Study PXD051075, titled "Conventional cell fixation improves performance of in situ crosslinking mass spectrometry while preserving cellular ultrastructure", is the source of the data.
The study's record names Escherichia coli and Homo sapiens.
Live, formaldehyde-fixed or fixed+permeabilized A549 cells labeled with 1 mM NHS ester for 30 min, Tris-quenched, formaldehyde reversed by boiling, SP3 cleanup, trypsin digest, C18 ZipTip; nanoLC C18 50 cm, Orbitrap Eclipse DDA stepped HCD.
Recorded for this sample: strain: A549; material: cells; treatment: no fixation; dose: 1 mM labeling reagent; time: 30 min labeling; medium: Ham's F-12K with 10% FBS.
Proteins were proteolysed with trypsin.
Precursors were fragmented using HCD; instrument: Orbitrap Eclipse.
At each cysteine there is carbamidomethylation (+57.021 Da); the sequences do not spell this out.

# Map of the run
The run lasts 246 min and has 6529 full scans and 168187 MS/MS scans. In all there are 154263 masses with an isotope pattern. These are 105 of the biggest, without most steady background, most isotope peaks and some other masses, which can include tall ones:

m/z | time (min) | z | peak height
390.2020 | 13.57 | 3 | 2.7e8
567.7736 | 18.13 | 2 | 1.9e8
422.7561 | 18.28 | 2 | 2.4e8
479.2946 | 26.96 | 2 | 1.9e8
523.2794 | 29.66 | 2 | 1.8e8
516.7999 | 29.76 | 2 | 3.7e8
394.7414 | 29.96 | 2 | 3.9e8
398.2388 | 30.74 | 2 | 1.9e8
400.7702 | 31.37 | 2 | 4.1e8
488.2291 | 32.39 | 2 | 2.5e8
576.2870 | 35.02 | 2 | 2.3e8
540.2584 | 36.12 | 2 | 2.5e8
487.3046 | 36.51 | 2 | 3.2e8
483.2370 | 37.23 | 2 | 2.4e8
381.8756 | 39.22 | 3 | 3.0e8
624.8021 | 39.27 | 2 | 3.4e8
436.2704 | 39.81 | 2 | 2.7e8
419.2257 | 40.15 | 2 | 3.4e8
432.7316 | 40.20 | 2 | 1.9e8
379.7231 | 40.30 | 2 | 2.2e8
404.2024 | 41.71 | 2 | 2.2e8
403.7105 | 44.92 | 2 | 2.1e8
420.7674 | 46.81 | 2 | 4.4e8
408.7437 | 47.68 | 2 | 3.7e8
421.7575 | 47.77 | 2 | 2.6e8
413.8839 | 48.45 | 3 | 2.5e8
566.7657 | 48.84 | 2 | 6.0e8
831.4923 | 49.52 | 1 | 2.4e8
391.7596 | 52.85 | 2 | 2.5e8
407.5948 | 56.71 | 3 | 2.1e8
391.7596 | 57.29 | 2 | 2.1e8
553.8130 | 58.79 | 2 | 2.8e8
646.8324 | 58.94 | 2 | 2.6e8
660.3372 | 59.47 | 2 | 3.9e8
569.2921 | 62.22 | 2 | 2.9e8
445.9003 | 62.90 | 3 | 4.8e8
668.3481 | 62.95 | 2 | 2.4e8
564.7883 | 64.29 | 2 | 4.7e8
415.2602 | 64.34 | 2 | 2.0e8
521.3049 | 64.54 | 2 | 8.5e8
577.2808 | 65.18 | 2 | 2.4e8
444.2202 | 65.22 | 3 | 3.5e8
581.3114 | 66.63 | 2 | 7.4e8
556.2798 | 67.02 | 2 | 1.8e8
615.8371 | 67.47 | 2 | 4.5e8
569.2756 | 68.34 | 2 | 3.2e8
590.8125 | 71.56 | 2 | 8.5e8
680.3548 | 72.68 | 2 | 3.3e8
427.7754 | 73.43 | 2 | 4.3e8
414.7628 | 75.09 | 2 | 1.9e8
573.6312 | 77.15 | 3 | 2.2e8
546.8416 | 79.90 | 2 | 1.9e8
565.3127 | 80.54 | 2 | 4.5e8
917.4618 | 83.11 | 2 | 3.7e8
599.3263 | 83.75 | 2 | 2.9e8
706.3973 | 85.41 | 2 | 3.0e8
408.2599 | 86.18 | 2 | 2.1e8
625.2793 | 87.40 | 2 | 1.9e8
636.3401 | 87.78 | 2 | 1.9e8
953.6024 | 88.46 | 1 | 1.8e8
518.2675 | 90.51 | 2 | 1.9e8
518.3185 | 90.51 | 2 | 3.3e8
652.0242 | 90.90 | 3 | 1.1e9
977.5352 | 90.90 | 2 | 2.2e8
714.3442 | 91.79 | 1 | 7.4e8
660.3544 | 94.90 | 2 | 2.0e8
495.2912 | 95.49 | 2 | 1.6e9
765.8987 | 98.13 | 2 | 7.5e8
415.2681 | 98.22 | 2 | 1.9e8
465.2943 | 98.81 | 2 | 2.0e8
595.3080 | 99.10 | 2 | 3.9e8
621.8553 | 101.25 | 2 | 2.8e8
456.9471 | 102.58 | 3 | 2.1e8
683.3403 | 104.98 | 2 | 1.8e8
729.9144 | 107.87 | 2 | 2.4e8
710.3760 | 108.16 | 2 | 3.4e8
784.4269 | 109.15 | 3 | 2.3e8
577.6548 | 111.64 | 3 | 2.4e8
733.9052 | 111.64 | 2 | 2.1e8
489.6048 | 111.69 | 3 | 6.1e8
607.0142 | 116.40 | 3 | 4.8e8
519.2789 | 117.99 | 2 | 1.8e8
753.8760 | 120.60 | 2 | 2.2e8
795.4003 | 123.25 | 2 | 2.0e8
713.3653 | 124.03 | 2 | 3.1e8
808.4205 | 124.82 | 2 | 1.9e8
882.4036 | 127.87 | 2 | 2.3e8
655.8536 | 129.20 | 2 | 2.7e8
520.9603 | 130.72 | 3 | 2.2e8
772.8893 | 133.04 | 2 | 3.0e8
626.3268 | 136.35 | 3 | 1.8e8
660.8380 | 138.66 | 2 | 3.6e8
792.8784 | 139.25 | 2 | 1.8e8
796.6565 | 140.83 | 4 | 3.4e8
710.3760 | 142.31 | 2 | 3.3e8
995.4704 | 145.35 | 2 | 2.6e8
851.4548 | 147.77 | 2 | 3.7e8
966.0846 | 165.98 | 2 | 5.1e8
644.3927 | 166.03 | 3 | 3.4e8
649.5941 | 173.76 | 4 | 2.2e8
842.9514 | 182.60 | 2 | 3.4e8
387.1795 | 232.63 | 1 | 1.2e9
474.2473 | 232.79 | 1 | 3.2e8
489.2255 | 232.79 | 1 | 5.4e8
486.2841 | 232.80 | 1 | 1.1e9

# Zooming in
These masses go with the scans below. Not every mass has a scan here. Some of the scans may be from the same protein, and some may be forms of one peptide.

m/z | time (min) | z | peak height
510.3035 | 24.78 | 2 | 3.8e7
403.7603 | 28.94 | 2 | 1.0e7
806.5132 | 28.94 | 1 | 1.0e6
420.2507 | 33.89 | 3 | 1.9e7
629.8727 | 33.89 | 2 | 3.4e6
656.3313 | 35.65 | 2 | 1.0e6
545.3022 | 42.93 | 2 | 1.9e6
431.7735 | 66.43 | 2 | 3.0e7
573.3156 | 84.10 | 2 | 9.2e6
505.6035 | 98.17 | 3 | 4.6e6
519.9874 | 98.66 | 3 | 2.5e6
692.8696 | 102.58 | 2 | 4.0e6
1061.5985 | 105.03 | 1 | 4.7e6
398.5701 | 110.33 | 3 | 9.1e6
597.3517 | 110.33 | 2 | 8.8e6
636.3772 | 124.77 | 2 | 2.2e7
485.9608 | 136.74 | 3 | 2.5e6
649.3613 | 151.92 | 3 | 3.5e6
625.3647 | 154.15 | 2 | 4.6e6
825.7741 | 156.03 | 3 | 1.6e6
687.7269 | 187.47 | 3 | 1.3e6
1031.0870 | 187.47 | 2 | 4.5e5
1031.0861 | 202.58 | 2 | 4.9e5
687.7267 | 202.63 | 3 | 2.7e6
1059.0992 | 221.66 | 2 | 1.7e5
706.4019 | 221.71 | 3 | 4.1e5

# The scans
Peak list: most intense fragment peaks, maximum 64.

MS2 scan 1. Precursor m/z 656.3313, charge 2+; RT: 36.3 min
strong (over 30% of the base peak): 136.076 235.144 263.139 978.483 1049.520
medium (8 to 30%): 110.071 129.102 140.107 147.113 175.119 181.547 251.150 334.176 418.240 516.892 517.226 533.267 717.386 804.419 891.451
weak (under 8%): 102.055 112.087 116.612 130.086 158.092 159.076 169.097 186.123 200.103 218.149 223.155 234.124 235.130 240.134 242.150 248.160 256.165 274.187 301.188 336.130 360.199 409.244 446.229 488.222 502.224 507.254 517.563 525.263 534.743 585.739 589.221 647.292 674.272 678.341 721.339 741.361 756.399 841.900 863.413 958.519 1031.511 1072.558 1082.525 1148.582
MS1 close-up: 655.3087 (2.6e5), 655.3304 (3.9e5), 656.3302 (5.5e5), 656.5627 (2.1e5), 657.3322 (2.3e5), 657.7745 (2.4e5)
Top hit: YVASSSK(prop)DGSVR
Probability correct: 90%
Close rivals: none
Identified fragments: y10 (1049.52); a2 (235.14); imm Y (136.08); y9 (978.48); b2 (263.14); y8 (891.45); y4 (418.24); y1 (175.12); y7 (804.42); y5 (533.27); b3 (334.18); y6 (717.39); y10-18 (1031.51); y11 (1148.58); int(AS) (159.08); y8^2+ (446.23); imm R-17 (112.09); y10^2+ (525.26); y2 (274.19); y1-17 (158.09)

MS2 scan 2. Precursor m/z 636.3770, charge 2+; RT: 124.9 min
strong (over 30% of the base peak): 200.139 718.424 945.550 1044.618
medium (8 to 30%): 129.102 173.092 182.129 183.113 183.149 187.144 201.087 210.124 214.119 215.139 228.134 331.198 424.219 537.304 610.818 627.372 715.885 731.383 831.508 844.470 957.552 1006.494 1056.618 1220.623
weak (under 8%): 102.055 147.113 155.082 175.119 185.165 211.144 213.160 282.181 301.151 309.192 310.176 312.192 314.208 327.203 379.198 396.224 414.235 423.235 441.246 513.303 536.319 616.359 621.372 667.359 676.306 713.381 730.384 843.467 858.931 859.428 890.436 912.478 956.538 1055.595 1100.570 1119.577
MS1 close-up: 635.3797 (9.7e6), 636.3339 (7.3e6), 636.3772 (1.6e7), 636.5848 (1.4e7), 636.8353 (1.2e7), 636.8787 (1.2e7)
Top hit: QVVNIPSFIVR
Probability correct: 99%
Close rivals: none
Identified fragments: y6 (718.42); y9 (1044.62); a2 (200.14); y8 (945.55); prec-18^2+ (627.37); b2 (228.13); int(VN) (214.12); y7 (831.51); b2-18 (210.12); int(IP-28) (183.15); b4-17 (424.22); b5-17 (537.30); b3-17 (310.18); b4-18 (423.24); y1 (175.12); b3 (327.20); b3-18 (309.19); b4 (441.25); b5-18 (536.32); int(IV) (213.16); y5 (621.37); int(IP) (211.14); int(IV-28) (185.17)

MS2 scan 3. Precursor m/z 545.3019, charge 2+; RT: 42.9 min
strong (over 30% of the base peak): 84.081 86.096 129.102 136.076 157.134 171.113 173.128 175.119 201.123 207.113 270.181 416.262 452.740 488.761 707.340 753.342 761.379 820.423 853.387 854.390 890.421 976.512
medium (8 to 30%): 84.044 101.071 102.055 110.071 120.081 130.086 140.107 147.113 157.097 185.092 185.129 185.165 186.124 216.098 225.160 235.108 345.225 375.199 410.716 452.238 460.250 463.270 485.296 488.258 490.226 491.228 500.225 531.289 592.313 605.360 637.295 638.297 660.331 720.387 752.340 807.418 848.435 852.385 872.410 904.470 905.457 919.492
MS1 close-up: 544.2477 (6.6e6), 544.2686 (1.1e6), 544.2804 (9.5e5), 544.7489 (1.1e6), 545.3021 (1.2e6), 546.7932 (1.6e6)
Top hit: IGVLDEGKMK
Probability correct: 99%
Close rivals: none
Identified fragments: imm L/I (86.10); y1-18 (129.10); y7 (820.42); y6 (707.34); y9 (976.51); b2 (171.11); b3 (270.18); imm K-17 (84.08); y9^2+ (488.76); y1 (147.11); y5 (592.31); y8^2+ (460.25); y8 (919.49); y4 (463.27); imm E (102.06); imm E-18 (84.04); y1-17 (130.09); y7^2+ (410.72)

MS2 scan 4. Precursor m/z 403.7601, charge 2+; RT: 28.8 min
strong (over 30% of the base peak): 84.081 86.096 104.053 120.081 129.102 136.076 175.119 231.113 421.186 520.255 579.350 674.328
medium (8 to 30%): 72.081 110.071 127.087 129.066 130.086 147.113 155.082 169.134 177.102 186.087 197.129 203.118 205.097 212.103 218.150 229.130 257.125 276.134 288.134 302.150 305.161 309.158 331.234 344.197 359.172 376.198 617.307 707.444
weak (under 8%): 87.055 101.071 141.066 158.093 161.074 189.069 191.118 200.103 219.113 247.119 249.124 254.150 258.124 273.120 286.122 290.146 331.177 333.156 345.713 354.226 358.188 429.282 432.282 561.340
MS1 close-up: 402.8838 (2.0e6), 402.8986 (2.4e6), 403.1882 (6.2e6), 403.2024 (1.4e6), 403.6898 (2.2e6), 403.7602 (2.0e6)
Top hit: VKFTLAK
Probability correct: 99%
Close rivals: none
Identified fragments: y1-18 (129.10); imm F (120.08); imm K-17 (84.08); imm L/I (86.10); y5 (579.35); y1 (147.11); y1-17 (130.09); imm V (72.08); y2 (218.15); y6 (707.44); y3 (331.23); y4 (432.28); y6-17^2+ (345.71); y6^2+ (354.23); y5-18 (561.34)
Looks chimeric with: MGPVMDR (2+), giving y1 (175.12); b2 (189.07); b3 (286.12); y2 (290.15); y3 (421.19); y4 (520.26); y5 (617.31); y6 (674.33)

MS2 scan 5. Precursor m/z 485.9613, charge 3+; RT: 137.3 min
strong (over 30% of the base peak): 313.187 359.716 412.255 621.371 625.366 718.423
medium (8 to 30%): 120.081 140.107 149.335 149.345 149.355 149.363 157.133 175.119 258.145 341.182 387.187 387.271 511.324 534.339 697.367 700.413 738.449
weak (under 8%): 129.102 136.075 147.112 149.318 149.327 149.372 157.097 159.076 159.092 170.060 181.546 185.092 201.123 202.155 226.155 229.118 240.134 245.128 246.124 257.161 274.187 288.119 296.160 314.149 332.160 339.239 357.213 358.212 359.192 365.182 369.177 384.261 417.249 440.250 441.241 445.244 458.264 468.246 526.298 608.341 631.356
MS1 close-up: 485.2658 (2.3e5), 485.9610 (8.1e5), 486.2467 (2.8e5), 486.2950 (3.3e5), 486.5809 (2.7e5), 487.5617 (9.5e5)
Compared with scan 2, this peptide measures about 184.12 Da heavier. Recurring here: that scan's y1, y5 and y6. Moved by the same mass: that scan's b2 to 412.26 (b3 here), b3 to 511.32 (b4 here), b4 to 625.37 (b5 here).
Top hit: K(prop)QVVNIPSFIVR
Probability correct: 80%
Close rivals: (prop)-KQVVNIPSFIVR (confidence 5%)
The doubt is over which residue is modified.
Identified fragments (first sequence): y6 (718.42); y5 (621.37); b3 (412.26); b2 (313.19); b5 (625.37); y6^2+ (359.72); y4 (534.34); b4 (511.32); y6-18 (700.41); y1 (175.12); imm F (120.08); b6 (738.45); a1 (157.13); y3 (387.27); int(PS) (185.09); b5-17 (608.34); y2 (274.19); b2^2+ (157.10); b9-18^2+ (526.30); int(PSF) (332.16); a3 (384.26); b2-17 (296.16); int(PSF-18) (314.15); int(IPSF) (445.24); y2-17 (257.16)

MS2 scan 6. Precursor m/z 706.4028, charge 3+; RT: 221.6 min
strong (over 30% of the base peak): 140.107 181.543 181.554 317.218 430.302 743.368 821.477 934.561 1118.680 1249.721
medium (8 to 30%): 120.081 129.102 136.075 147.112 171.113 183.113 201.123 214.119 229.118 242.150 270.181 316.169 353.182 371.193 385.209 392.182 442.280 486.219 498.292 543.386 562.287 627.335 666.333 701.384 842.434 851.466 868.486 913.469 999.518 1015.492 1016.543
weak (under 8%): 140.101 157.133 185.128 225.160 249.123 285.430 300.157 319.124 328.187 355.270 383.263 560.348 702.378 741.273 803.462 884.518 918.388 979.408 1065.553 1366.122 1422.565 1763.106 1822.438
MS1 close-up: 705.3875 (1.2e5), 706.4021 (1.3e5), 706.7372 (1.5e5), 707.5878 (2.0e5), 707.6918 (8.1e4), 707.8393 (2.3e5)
Compared with scan 3, this peptide measures about 1027.60 Da heavier. Shared peaks include scan 3's b2, b3 and y1.
Top hit: IGVLDEGK(prop)MK(prop)LDYILGLK
Probability correct: 90%
Close rivals: none
Identified fragments: y8 (934.56); y7 (821.48); y9 (1118.68); y4 (430.30); y10 (1249.72); y3 (317.22); b3 (270.18); b2 (171.11); int(GK(prop)) (242.15); imm Y (136.08); y1-18 (129.10); y1 (147.11); b9 (999.52); y5 (543.39); int(K(prop)M) (316.17); int(GVLD) (385.21); b5 (498.29); int(EGK(prop)) (371.19); int(EGK(prop)-18) (353.18); int(LD-28) (201.12); int(DEGK(prop)) (486.22); int(LD) (229.12); int(LDY) (392.18); b6 (627.34); y7-18 (803.46); a4 (355.27); int(VLD) (328.19); b4 (383.26)

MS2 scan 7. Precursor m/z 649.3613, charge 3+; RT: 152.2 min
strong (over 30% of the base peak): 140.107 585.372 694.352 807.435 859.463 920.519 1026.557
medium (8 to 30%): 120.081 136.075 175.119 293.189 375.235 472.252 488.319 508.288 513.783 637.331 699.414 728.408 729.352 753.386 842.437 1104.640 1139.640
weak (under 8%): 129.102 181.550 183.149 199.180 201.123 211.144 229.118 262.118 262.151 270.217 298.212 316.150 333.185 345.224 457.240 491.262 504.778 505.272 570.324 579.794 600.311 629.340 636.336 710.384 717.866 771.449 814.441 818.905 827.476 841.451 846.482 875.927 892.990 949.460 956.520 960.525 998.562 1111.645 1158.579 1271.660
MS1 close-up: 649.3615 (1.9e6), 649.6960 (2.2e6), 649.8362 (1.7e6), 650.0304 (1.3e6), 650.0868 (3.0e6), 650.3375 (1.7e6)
Top hit: SRLDQELK(prop)LIGEYGLR
Probability correct: 90%
Close rivals: none
Identified fragments: y6 (694.35); y7 (807.44); y8 (920.52); b8 (1026.56); b9 (1139.64); b7 (842.44); imm Y (136.08); b6 (729.35); y4 (508.29); b8^2+ (513.78); y1 (175.12); y9 (1104.64); y5 (637.33); b4 (472.25); a9 (1111.65); b5 (600.31); int(LD-28) (201.12); int(LD) (229.12); y3 (345.22); b8-17^2+ (505.27); b9^2+ (570.32); int(LK(prop)) (298.21); b8-18^2+ (504.78); a8 (998.56); a7 (814.44); int(LK(prop)-28) (270.22); y4-17 (491.26)

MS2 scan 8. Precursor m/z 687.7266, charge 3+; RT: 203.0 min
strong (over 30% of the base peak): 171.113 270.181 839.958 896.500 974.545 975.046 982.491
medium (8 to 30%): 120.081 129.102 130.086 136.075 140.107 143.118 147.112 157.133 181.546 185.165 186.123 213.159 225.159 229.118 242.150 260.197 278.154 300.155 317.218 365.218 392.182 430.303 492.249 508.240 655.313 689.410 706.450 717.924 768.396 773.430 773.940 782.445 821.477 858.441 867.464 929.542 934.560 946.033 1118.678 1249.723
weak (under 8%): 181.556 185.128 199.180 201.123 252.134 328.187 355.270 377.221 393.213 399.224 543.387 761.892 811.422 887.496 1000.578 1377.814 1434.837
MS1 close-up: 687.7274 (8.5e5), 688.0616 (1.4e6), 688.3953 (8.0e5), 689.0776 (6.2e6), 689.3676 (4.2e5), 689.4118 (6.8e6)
Relative to scan 6, this peptide measures about 56.03 Da lighter. The peaks in common include that scan's y1, y3, y4, y5, y7, y8, y9 and y10.
Top hit: IGVLDEGKMK(prop)LDYILGLK
Probability correct: 90%
Close rivals: none
Identified fragments: y17^2+ 13C (975.05); y15^2+ (896.50); y14^2+ (839.96); y17^2+ (974.55); b3 (270.18); b2 (171.11); y10 (1249.72); y1-18 (129.10); y3 (317.22); y8 (934.56); y13^2+ (782.45); y7 (821.48); y9 (1118.68); y12^2+ (717.92); y4 (430.30); y6 (706.45); y16^2+ (946.03); y1 (147.11); int(GK) (186.12); int(LD) (229.12); imm Y (136.08); int(VL-28) (185.17); int(VL) (213.16); y2 (260.20); int(LDY) (392.18); a2 (143.12); y1-17 (130.09); y11^2+ (689.41); y5 (543.39); y11 (1377.81); int(LD-28) (201.12); y15-18^2+ (887.50); int(VLD) (328.19); y12 (1434.84)

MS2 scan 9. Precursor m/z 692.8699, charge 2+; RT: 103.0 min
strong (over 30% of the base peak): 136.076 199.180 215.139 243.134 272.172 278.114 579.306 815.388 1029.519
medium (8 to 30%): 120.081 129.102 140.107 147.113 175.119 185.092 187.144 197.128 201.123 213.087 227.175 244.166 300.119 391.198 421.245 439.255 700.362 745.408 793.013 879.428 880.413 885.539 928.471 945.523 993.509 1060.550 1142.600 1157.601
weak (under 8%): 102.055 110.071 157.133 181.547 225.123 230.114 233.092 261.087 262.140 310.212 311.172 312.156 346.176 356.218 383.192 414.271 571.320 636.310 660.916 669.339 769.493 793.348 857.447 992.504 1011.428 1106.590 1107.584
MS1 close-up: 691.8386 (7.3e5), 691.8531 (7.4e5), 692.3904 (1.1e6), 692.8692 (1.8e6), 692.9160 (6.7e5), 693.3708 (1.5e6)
Top hit: ELLTLDEK(prop)DPR
Probability correct: 90%
Close rivals: none
Identified fragments: y2 (272.17); a2 (215.14); y8 (1029.52); y6 (815.39); b2 (243.13); y7 (928.47); y1 (175.12); b4-18 (439.26); y9 (1142.60); y5 (700.36); y4 (571.32); b2-18 (225.12); b3 (356.22); a1 (102.06)

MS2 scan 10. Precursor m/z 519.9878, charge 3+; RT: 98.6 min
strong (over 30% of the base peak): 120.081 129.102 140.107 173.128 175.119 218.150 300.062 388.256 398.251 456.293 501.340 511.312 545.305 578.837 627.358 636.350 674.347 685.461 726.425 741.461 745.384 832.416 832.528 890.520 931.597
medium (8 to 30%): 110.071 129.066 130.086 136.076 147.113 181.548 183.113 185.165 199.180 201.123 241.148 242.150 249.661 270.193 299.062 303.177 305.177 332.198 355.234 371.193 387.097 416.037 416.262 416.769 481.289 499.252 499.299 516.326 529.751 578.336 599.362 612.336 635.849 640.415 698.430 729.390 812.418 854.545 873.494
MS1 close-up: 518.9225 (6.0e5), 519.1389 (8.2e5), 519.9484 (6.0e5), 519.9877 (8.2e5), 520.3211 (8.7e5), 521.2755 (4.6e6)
Top hit: RLQTQVFK(prop)LGLAK
Probability correct: 90%
Close rivals: none
Identified fragments: b5 (627.36); y7 (832.53); y5 (501.34); y6 (685.46); imm F (120.08); y1-18 (129.10); b6 (726.43); y4 (388.26); y2 (218.15); y8 (931.60); b3 (398.25); b4 (499.30); y1 (147.11); int(GLA) (242.15); b5-18^2+ (305.18); a6 (698.43); b4-18^2+ (241.15); y7^2+ (416.77); b4-18 (481.29); b7 (873.49); int(K(prop)LG) (355.23); y2-17 (201.12); y1-17 (130.09); b2 (270.19); a5 (599.36)

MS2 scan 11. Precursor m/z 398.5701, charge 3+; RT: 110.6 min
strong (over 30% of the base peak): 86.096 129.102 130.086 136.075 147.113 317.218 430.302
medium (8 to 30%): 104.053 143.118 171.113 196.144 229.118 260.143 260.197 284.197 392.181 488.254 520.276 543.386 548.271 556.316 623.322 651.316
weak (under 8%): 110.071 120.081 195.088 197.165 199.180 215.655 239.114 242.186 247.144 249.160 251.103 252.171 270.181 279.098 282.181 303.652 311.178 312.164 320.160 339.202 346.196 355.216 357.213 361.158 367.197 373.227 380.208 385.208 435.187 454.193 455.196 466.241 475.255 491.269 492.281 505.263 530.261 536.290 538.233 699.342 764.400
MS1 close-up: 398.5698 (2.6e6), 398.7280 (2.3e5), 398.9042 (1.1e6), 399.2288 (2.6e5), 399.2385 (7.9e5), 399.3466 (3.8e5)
Compared with scan 8, this peptide measures about 867.47 Da lighter. Recurring here: scan 8's y1, y2, y3, y4 and y5.
Top hit: MKLDYILGLK
Probability correct: 99%
Close rivals: none
Identified fragments: y4 (430.30); y3 (317.22); imm L/I (86.10); y1 (147.11); y1-18 (129.10); imm Y (136.08); y1-17 (130.09); b5 (651.32); y2 (260.20); int(LG-28) (143.12); int(LDY) (392.18); b4 (488.25); int(KLDY) (520.28); int(LG) (171.11); imm M (104.05); b2 (260.14); y5 (543.39); a5 (623.32); int(LD) (229.12); int(ILG) (284.20); b6 (764.40); b3 (373.23); y2-18 (242.19); b3-18 (355.22); int(KLD) (357.21); int(DY) (279.10); int(DY-28) (251.10); y4^2+ (215.66); int(LDYI) (505.26)

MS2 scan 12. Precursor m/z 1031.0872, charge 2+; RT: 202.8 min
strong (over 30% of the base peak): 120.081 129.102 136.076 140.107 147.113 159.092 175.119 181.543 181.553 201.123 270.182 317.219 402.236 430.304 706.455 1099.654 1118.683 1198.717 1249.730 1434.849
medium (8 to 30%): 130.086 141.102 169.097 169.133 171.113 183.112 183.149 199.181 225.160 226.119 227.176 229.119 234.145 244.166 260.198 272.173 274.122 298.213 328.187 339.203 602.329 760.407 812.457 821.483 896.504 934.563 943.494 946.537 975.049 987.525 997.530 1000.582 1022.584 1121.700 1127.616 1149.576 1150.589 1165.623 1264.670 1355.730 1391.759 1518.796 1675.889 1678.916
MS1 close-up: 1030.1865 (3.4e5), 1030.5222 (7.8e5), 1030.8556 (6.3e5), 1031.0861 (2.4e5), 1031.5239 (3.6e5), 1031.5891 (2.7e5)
The same neutral mass as scan 8, in a different charge state and at about the same time. The peaks in common include scan 8's y4, y6, y7, y8, y9, y10, y12 and y15^2+.
Top hit: IGVLDEGKMK(prop)LDYILGLK
Probability correct: 90%
Close rivals: none
Identified fragments: b3 (270.18); y3 (317.22); y1-18 (129.10); y1 (147.11); y4 (430.30); imm Y (136.08); y10 (1249.73); y9 (1118.68); y12 (1434.85); y6 (706.46); b12 (1355.73); b2 (171.11); y15^2+ (896.50); b10 (1127.62); y7 (821.48); b13 (1518.80); y14 (1678.92); prec-17^2+ (1022.58); y2 (260.20); y8 (934.56); b9 (943.49); b8 (812.46); y1-17 (130.09); int(VLD) (328.19)

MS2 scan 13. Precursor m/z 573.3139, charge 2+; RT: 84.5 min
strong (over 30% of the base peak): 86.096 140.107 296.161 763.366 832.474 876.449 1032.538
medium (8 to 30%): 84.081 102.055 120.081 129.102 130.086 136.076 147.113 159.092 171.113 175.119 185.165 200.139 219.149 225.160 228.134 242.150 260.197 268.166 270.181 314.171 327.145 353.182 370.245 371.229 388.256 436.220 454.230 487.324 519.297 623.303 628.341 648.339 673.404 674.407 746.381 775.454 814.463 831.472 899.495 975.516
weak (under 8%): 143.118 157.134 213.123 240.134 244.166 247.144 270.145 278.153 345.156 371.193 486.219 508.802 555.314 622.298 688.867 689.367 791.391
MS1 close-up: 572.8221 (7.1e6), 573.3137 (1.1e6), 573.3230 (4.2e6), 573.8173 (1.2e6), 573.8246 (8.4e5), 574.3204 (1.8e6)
Relative to scan 3, the neutral mass is about 56.02 Da heavier. Shared peaks include that scan's b2, b3 and y1. Shifted by that mass: scan 3's y4 to 519.30, y5 to 648.34, y6 to 763.37, y7 to 876.45, y8 to 975.52.
Top hit: IGVLDEGK(prop)MK
Probability correct: 90%
Close rivals: none
Identified fragments: y7 (876.45); y6 (763.37); imm L/I (86.10); y9 (1032.54); b3 (270.18); y1 (147.11); b2 (171.11); imm K-17 (84.08); y1-18 (129.10); y5 (648.34); int(EGK(prop)-18) (353.18); y4 (519.30); y1-17 (130.09); y8 (975.52); imm E (102.06); y2 (278.15); a2 (143.12); int(EGK(prop)) (371.19); int(DEGK(prop)) (486.22)

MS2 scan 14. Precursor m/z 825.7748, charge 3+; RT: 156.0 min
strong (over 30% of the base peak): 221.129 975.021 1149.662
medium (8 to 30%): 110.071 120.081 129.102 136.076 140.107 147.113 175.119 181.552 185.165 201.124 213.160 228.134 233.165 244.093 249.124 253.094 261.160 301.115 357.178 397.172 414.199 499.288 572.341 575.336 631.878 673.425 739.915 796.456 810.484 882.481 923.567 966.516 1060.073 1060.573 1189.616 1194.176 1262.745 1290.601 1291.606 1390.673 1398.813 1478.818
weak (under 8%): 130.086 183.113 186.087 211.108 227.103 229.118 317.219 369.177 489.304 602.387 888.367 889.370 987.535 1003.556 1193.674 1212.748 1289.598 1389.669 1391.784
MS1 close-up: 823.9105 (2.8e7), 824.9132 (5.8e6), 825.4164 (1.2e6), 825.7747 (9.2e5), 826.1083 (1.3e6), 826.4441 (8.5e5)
Top hit: INEGIGQGDLSELPELHALTAGLK
Probability correct: 99%
Close rivals: none
Identified fragments: y11 (1149.66); y19^2+ (975.02); b2 (228.13); b4 (414.20); int(NEG) (301.12); y11^2+ (575.34); b4-17 (397.17); y21^2+ 13C (1060.57); y12 (1262.75); y1-18 (129.10); y8 (810.48); y17^2+ (882.48); int(NE) (244.09); y14 (1478.82); y7 (673.43); y1 (147.11); imm H (110.07); b3 (357.18); y21^2+ (1060.07); int(LS) (201.12); y14^2+ (739.92); y12^2+ (631.88); y15^2+ (796.46); y9 (923.57); y19-17^2+ (966.52); y13 (1391.78); y1-17 (130.09); b2-17 (211.11); y6 (602.39); int(LS-18) (183.11); y5 (489.30); int(GQ) (186.09); int(PE) (227.10); y3 (317.22); int(DL) (229.12)

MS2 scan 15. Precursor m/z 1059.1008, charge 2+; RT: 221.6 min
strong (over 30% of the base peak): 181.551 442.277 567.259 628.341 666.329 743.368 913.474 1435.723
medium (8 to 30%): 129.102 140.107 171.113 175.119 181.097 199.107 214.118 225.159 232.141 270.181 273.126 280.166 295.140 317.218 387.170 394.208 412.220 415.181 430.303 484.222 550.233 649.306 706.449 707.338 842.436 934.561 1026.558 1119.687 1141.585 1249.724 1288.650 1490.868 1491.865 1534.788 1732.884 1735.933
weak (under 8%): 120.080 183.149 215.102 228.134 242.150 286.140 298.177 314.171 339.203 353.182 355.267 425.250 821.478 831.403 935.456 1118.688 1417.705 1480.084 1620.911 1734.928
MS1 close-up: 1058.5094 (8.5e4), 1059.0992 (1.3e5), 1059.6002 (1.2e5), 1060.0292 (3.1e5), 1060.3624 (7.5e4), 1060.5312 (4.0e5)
Top hit: IGVLDEGK(prop)MK(prop)LDYILGLK
Probability correct: 40%
Close rivals: none
Identified fragments: b3 (270.18); y10 (1249.72); y3 (317.22); y4 (430.30); y12 13C (1491.87); y8 (934.56); y12 (1490.87); b2 (171.11); y1-18 (129.10); y6 (706.45); y9 13C (1119.69); y14 13C (1735.93); y9 (1118.69); y14 (1734.93); y7 (821.48)

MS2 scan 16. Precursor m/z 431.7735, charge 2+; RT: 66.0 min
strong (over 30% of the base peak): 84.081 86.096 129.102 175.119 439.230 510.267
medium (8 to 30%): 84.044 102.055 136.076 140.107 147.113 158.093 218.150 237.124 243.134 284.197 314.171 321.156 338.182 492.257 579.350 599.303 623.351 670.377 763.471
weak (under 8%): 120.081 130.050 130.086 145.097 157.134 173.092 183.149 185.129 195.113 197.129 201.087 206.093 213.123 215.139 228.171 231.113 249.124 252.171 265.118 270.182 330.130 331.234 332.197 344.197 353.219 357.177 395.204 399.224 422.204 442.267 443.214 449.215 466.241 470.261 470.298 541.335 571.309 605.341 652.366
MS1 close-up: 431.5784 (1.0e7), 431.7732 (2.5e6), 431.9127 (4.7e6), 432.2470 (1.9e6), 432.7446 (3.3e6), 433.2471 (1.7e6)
Compared with scan 4, this peptide measures about 56.03 Da heavier. Recurring here: that scan's y1, y2, y3 and y5. Shifted by that mass: that scan's y6 to 763.47.
Top hit: VK(prop)FTLAK
Probability correct: 75%
Close rivals: none
Identified fragments: imm L/I (86.10); y1-18 (129.10); imm K-17 (84.08); y5 (579.35); y6 (763.47); y2 (218.15); y1 (147.11); b2 (284.20); y1-17 (130.09); imm F (120.08); y3 (331.23)

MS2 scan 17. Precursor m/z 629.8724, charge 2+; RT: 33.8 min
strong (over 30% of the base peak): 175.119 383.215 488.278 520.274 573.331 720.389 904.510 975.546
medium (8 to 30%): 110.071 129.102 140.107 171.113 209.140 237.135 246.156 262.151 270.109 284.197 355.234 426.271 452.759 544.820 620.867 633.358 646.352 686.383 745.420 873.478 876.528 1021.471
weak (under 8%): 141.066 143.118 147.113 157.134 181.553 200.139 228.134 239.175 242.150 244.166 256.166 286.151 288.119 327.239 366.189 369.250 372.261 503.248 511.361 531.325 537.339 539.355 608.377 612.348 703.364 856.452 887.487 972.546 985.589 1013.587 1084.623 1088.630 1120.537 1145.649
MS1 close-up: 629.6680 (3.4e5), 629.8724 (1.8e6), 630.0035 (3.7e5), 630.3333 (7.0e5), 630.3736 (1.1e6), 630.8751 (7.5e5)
Top hit: LGLAK(prop)SIHHAR
Probability correct: 90%
Close rivals: none
Identified fragments: y6 (720.39); y7 (904.51); y8 (975.55); y4 (520.27); y3 (383.22); y10^2+ (573.33); y8^2+ (488.28); y1 (175.12); y9^2+ (544.82); y2 (246.16); y7^2+ (452.76); b3 (284.20); y5 (633.36); prec-18^2+ (620.87); imm H (110.07); b2 (171.11); b8 (876.53); b4 (355.23); int(GLAK(prop)) (426.27); int(AK(prop)) (256.17); b5 (539.36); y10 (1145.65); int(GLA) (242.15); b9 (1013.59); b10 (1084.62); a2 (143.12); a5 (511.36); int(LAK(prop)) (369.25); a4 (327.24); y6-17 (703.36); y9 (1088.63); b6-18 (608.38); y4-17 (503.25); y3-17 (366.19); a9 (985.59); y7-17 (887.49)

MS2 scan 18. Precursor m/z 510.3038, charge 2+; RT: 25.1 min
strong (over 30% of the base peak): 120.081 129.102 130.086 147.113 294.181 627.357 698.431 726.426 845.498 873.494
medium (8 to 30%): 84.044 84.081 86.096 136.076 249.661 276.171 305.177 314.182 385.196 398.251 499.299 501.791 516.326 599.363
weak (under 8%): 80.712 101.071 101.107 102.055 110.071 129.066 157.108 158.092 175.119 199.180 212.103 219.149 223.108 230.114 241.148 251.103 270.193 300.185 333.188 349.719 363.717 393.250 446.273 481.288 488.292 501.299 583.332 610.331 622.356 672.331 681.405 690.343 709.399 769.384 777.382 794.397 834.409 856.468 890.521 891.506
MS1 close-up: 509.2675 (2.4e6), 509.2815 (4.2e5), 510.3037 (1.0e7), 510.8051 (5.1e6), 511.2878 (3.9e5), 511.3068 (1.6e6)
Against scan 10, the neutral mass is about 538.35 Da lighter. Recurring here: scan 10's b2, b3, b4, b5, b6, b7 and y1. Moved by the same mass: that scan's y7 to 294.18 (y2 here), y8 to 393.25 (y3 here).
Top hit: RLQTQVFK
Probability correct: 99%
Close rivals: none
Identified fragments: b6 (726.43); b5 (627.36); a6 (698.43); imm F (120.08); y2 (294.18); y1 (147.11); y1-18 (129.10); b7 (873.49); y1-17 (130.09); a7 (845.50); imm K-17 (84.08); b5-18^2+ (305.18); prec-17^2+ (501.79); b3 (398.25); y2-18 (276.17); b5^2+ (314.18); b4 (499.30); imm L/I (86.10); imm Q-17 (84.04); a5 (599.36); b6-17 (709.40); b4-18^2+ (241.15); y3 (393.25); imm Q (101.07); b4-18 (481.29); b5-17 (610.33); b6^2+ (363.72); int(QT) (230.11); prec-18^2+ (501.30); b7-17 (856.47); y5 (622.36); imm K (101.11); int(QT-18) (212.10); b2 (270.19)

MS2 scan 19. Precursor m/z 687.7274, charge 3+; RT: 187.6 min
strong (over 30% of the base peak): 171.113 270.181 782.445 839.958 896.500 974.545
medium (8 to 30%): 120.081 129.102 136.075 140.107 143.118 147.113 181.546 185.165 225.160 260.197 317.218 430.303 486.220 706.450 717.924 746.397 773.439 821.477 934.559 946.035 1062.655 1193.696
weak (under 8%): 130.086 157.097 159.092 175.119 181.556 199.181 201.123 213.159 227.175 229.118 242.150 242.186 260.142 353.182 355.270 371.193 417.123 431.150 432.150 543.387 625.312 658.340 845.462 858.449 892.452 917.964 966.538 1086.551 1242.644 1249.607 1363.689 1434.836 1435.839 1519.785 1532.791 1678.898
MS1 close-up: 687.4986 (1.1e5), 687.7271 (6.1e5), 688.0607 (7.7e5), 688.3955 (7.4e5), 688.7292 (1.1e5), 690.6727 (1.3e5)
Same neutral mass as scan 12, in a different charge state, but 15 min earlier. A modification may sit on another residue here, which would move the fragments between the two sites. Shared peaks include scan 12's y3, y4, y6, y7, y8, y12, y14 and y15^2+.
Top hit: IGVLDEGK(prop)MKLDYILGLK
Probability correct: 90%
Close rivals: none
Identified fragments: y17^2+ (974.55); y14^2+ (839.96); y15^2+ (896.50); b2 (171.11); b3 (270.18); y13^2+ (782.45); y3 (317.22); y12^2+ (717.92); y10 (1193.70); y1-18 (129.10); y4 (430.30); y16^2+ (946.04); y8 (934.56); y9 (1062.66); y1 (147.11); int(VL-28) (185.17); y6 (706.45); y7 (821.48); int(DEGK(prop)) (486.22); a2 (143.12); imm Y (136.08); y13-18^2+ (773.44); y2 (260.20); int(VL) (213.16); y1-17 (130.09); y12 13C (1435.84); y12 (1434.84); y5 (543.39); int(EGK(prop)-18) (353.18); int(LD) (229.12); int(LD-28) (201.12); int(EGK(prop)) (371.19); int(GV) (157.10); int(IL-28) (199.18); a3 (242.19); int(GK(prop)) (242.15); y14 (1678.90); int(IL) (227.18); int(MK) (260.14)

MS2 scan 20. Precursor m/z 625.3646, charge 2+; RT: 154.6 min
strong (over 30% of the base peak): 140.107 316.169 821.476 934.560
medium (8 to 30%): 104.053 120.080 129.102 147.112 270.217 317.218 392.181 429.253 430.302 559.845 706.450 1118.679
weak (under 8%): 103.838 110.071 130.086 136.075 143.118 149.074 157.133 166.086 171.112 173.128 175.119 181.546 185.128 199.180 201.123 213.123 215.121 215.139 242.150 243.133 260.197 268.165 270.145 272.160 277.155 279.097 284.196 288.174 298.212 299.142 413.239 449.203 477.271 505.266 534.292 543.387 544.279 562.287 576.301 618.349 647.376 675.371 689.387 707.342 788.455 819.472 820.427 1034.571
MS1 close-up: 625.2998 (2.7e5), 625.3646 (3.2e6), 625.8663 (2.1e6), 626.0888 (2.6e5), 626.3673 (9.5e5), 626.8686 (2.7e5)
Compared with scan 11, the neutral mass is about 56.03 Da heavier. The peaks in common include that scan's y1, y2, y3, y4 and y5. Moved by the same mass: scan 11's b2 to 316.17, b3 to 429.25, b4 to 544.28, b5 to 707.34, b6 to 820.43.
Top hit: MK(prop)LDYILGLK
Probability correct: 90%
Close rivals: none
Identified fragments: y8 (934.56); b2 (316.17); y7 (821.48); y3 (317.22); y4 (430.30); imm M (104.05); y6 (706.45); y9 (1118.68); y9^2+ (559.85); int(LDY) (392.18); y1 (147.11); b3 (429.25); y1-18 (129.10); int(K(prop)L-28) (270.22); b2-17 (299.14); y5 (543.39); imm Y (136.08); int(LDYI) (505.27); y1-17 (130.09); y2 (260.20); int(K(prop)L) (298.21); b4 (544.28); int(K(prop)LD) (413.24); int(DY) (279.10); b5 (707.34); b6 (820.43); a2 (288.17); int(LG-28) (143.12); int(ILG) (284.20); int(LG) (171.11); int(YI) (277.16); int(K(prop)LDY) (576.30)

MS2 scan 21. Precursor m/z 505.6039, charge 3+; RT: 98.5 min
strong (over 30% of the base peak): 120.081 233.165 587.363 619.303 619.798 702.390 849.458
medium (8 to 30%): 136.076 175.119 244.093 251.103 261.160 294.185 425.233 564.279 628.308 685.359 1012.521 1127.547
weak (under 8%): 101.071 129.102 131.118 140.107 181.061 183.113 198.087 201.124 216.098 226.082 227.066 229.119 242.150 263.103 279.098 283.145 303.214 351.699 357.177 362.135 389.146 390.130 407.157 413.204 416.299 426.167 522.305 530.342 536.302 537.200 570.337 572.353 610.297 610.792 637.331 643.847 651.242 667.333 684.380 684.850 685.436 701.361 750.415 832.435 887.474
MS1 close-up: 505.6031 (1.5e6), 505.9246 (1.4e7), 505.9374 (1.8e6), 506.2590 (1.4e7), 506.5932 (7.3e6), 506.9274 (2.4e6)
Top hit: LDSQK(prop)HIDFSLR
Probability correct: 75%
Close rivals: none
Identified fragments: imm F (120.08); y1 (175.12); y11^2+ (701.36); y7 (887.47); imm Q (101.07); y10^2+ (643.85); y5 (637.33); y6 (750.42); y4 (522.31); a2 (201.12); b2 (229.12); y8^2+ (536.30)

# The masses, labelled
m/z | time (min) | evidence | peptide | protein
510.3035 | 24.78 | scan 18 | RLQTQVFK | RPS9
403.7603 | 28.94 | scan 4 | VKFTLAK | RPS9
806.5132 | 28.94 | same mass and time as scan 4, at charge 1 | VKFTLAK | RPS9
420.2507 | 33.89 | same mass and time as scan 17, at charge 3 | LGLAK(prop)SIHHAR | RPS9
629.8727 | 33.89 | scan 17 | LGLAK(prop)SIHHAR | RPS9
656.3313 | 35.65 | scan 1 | YVASSSK(prop)DGSVR | NLE1
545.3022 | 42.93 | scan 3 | IGVLDEGKMK | RPS9
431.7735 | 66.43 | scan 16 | VK(prop)FTLAK (uncertain) | RPS9, if the peptide is right
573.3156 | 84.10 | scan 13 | IGVLDEGK(prop)MK | RPS9
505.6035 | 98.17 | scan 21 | LDSQK(prop)HIDFSLR (uncertain) | RPS9, if the peptide is right
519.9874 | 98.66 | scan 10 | RLQTQVFK(prop)LGLAK | RPS9
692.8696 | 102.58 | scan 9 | ELLTLDEK(prop)DPR | RPS9
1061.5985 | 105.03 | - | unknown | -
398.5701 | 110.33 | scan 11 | MKLDYILGLK | RPS9
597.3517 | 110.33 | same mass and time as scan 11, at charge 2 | MKLDYILGLK | RPS9
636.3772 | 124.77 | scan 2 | QVVNIPSFIVR | RPS9
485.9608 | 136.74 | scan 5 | K(prop)QVVNIPSFIVR (site uncertain) | RPS9
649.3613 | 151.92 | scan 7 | SRLDQELK(prop)LIGEYGLR | RPS9
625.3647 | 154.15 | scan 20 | MK(prop)LDYILGLK | RPS9
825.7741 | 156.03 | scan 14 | INEGIGQGDLSELPELHALTAGLK | ACOX1
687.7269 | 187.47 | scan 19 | IGVLDEGK(prop)MKLDYILGLK | RPS9
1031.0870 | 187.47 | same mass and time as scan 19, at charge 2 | IGVLDEGK(prop)MKLDYILGLK | RPS9
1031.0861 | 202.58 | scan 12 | IGVLDEGKMK(prop)LDYILGLK | RPS9
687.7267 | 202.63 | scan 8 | IGVLDEGKMK(prop)LDYILGLK | RPS9
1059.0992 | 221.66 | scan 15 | IGVLDEGK(prop)MK(prop)LDYILGLK (only a guess) | RPS9, if the peptide is right
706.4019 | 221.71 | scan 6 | IGVLDEGK(prop)MK(prop)LDYILGLK | RPS9

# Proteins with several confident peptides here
- Scans 2, 3, 4, 5, 6, 7, 8, 9, 10, 11, 12, 13, 17, 18, 19 and 20: 11 peptides of Small ribosomal subunit protein uS4 (RPS9, P46781). These scans cover residues 23-38, 46-52, 59-69, 84-101, 109-127 and 139-150 of its 194 residues. Scans 15, 16 and 21 may belong here too.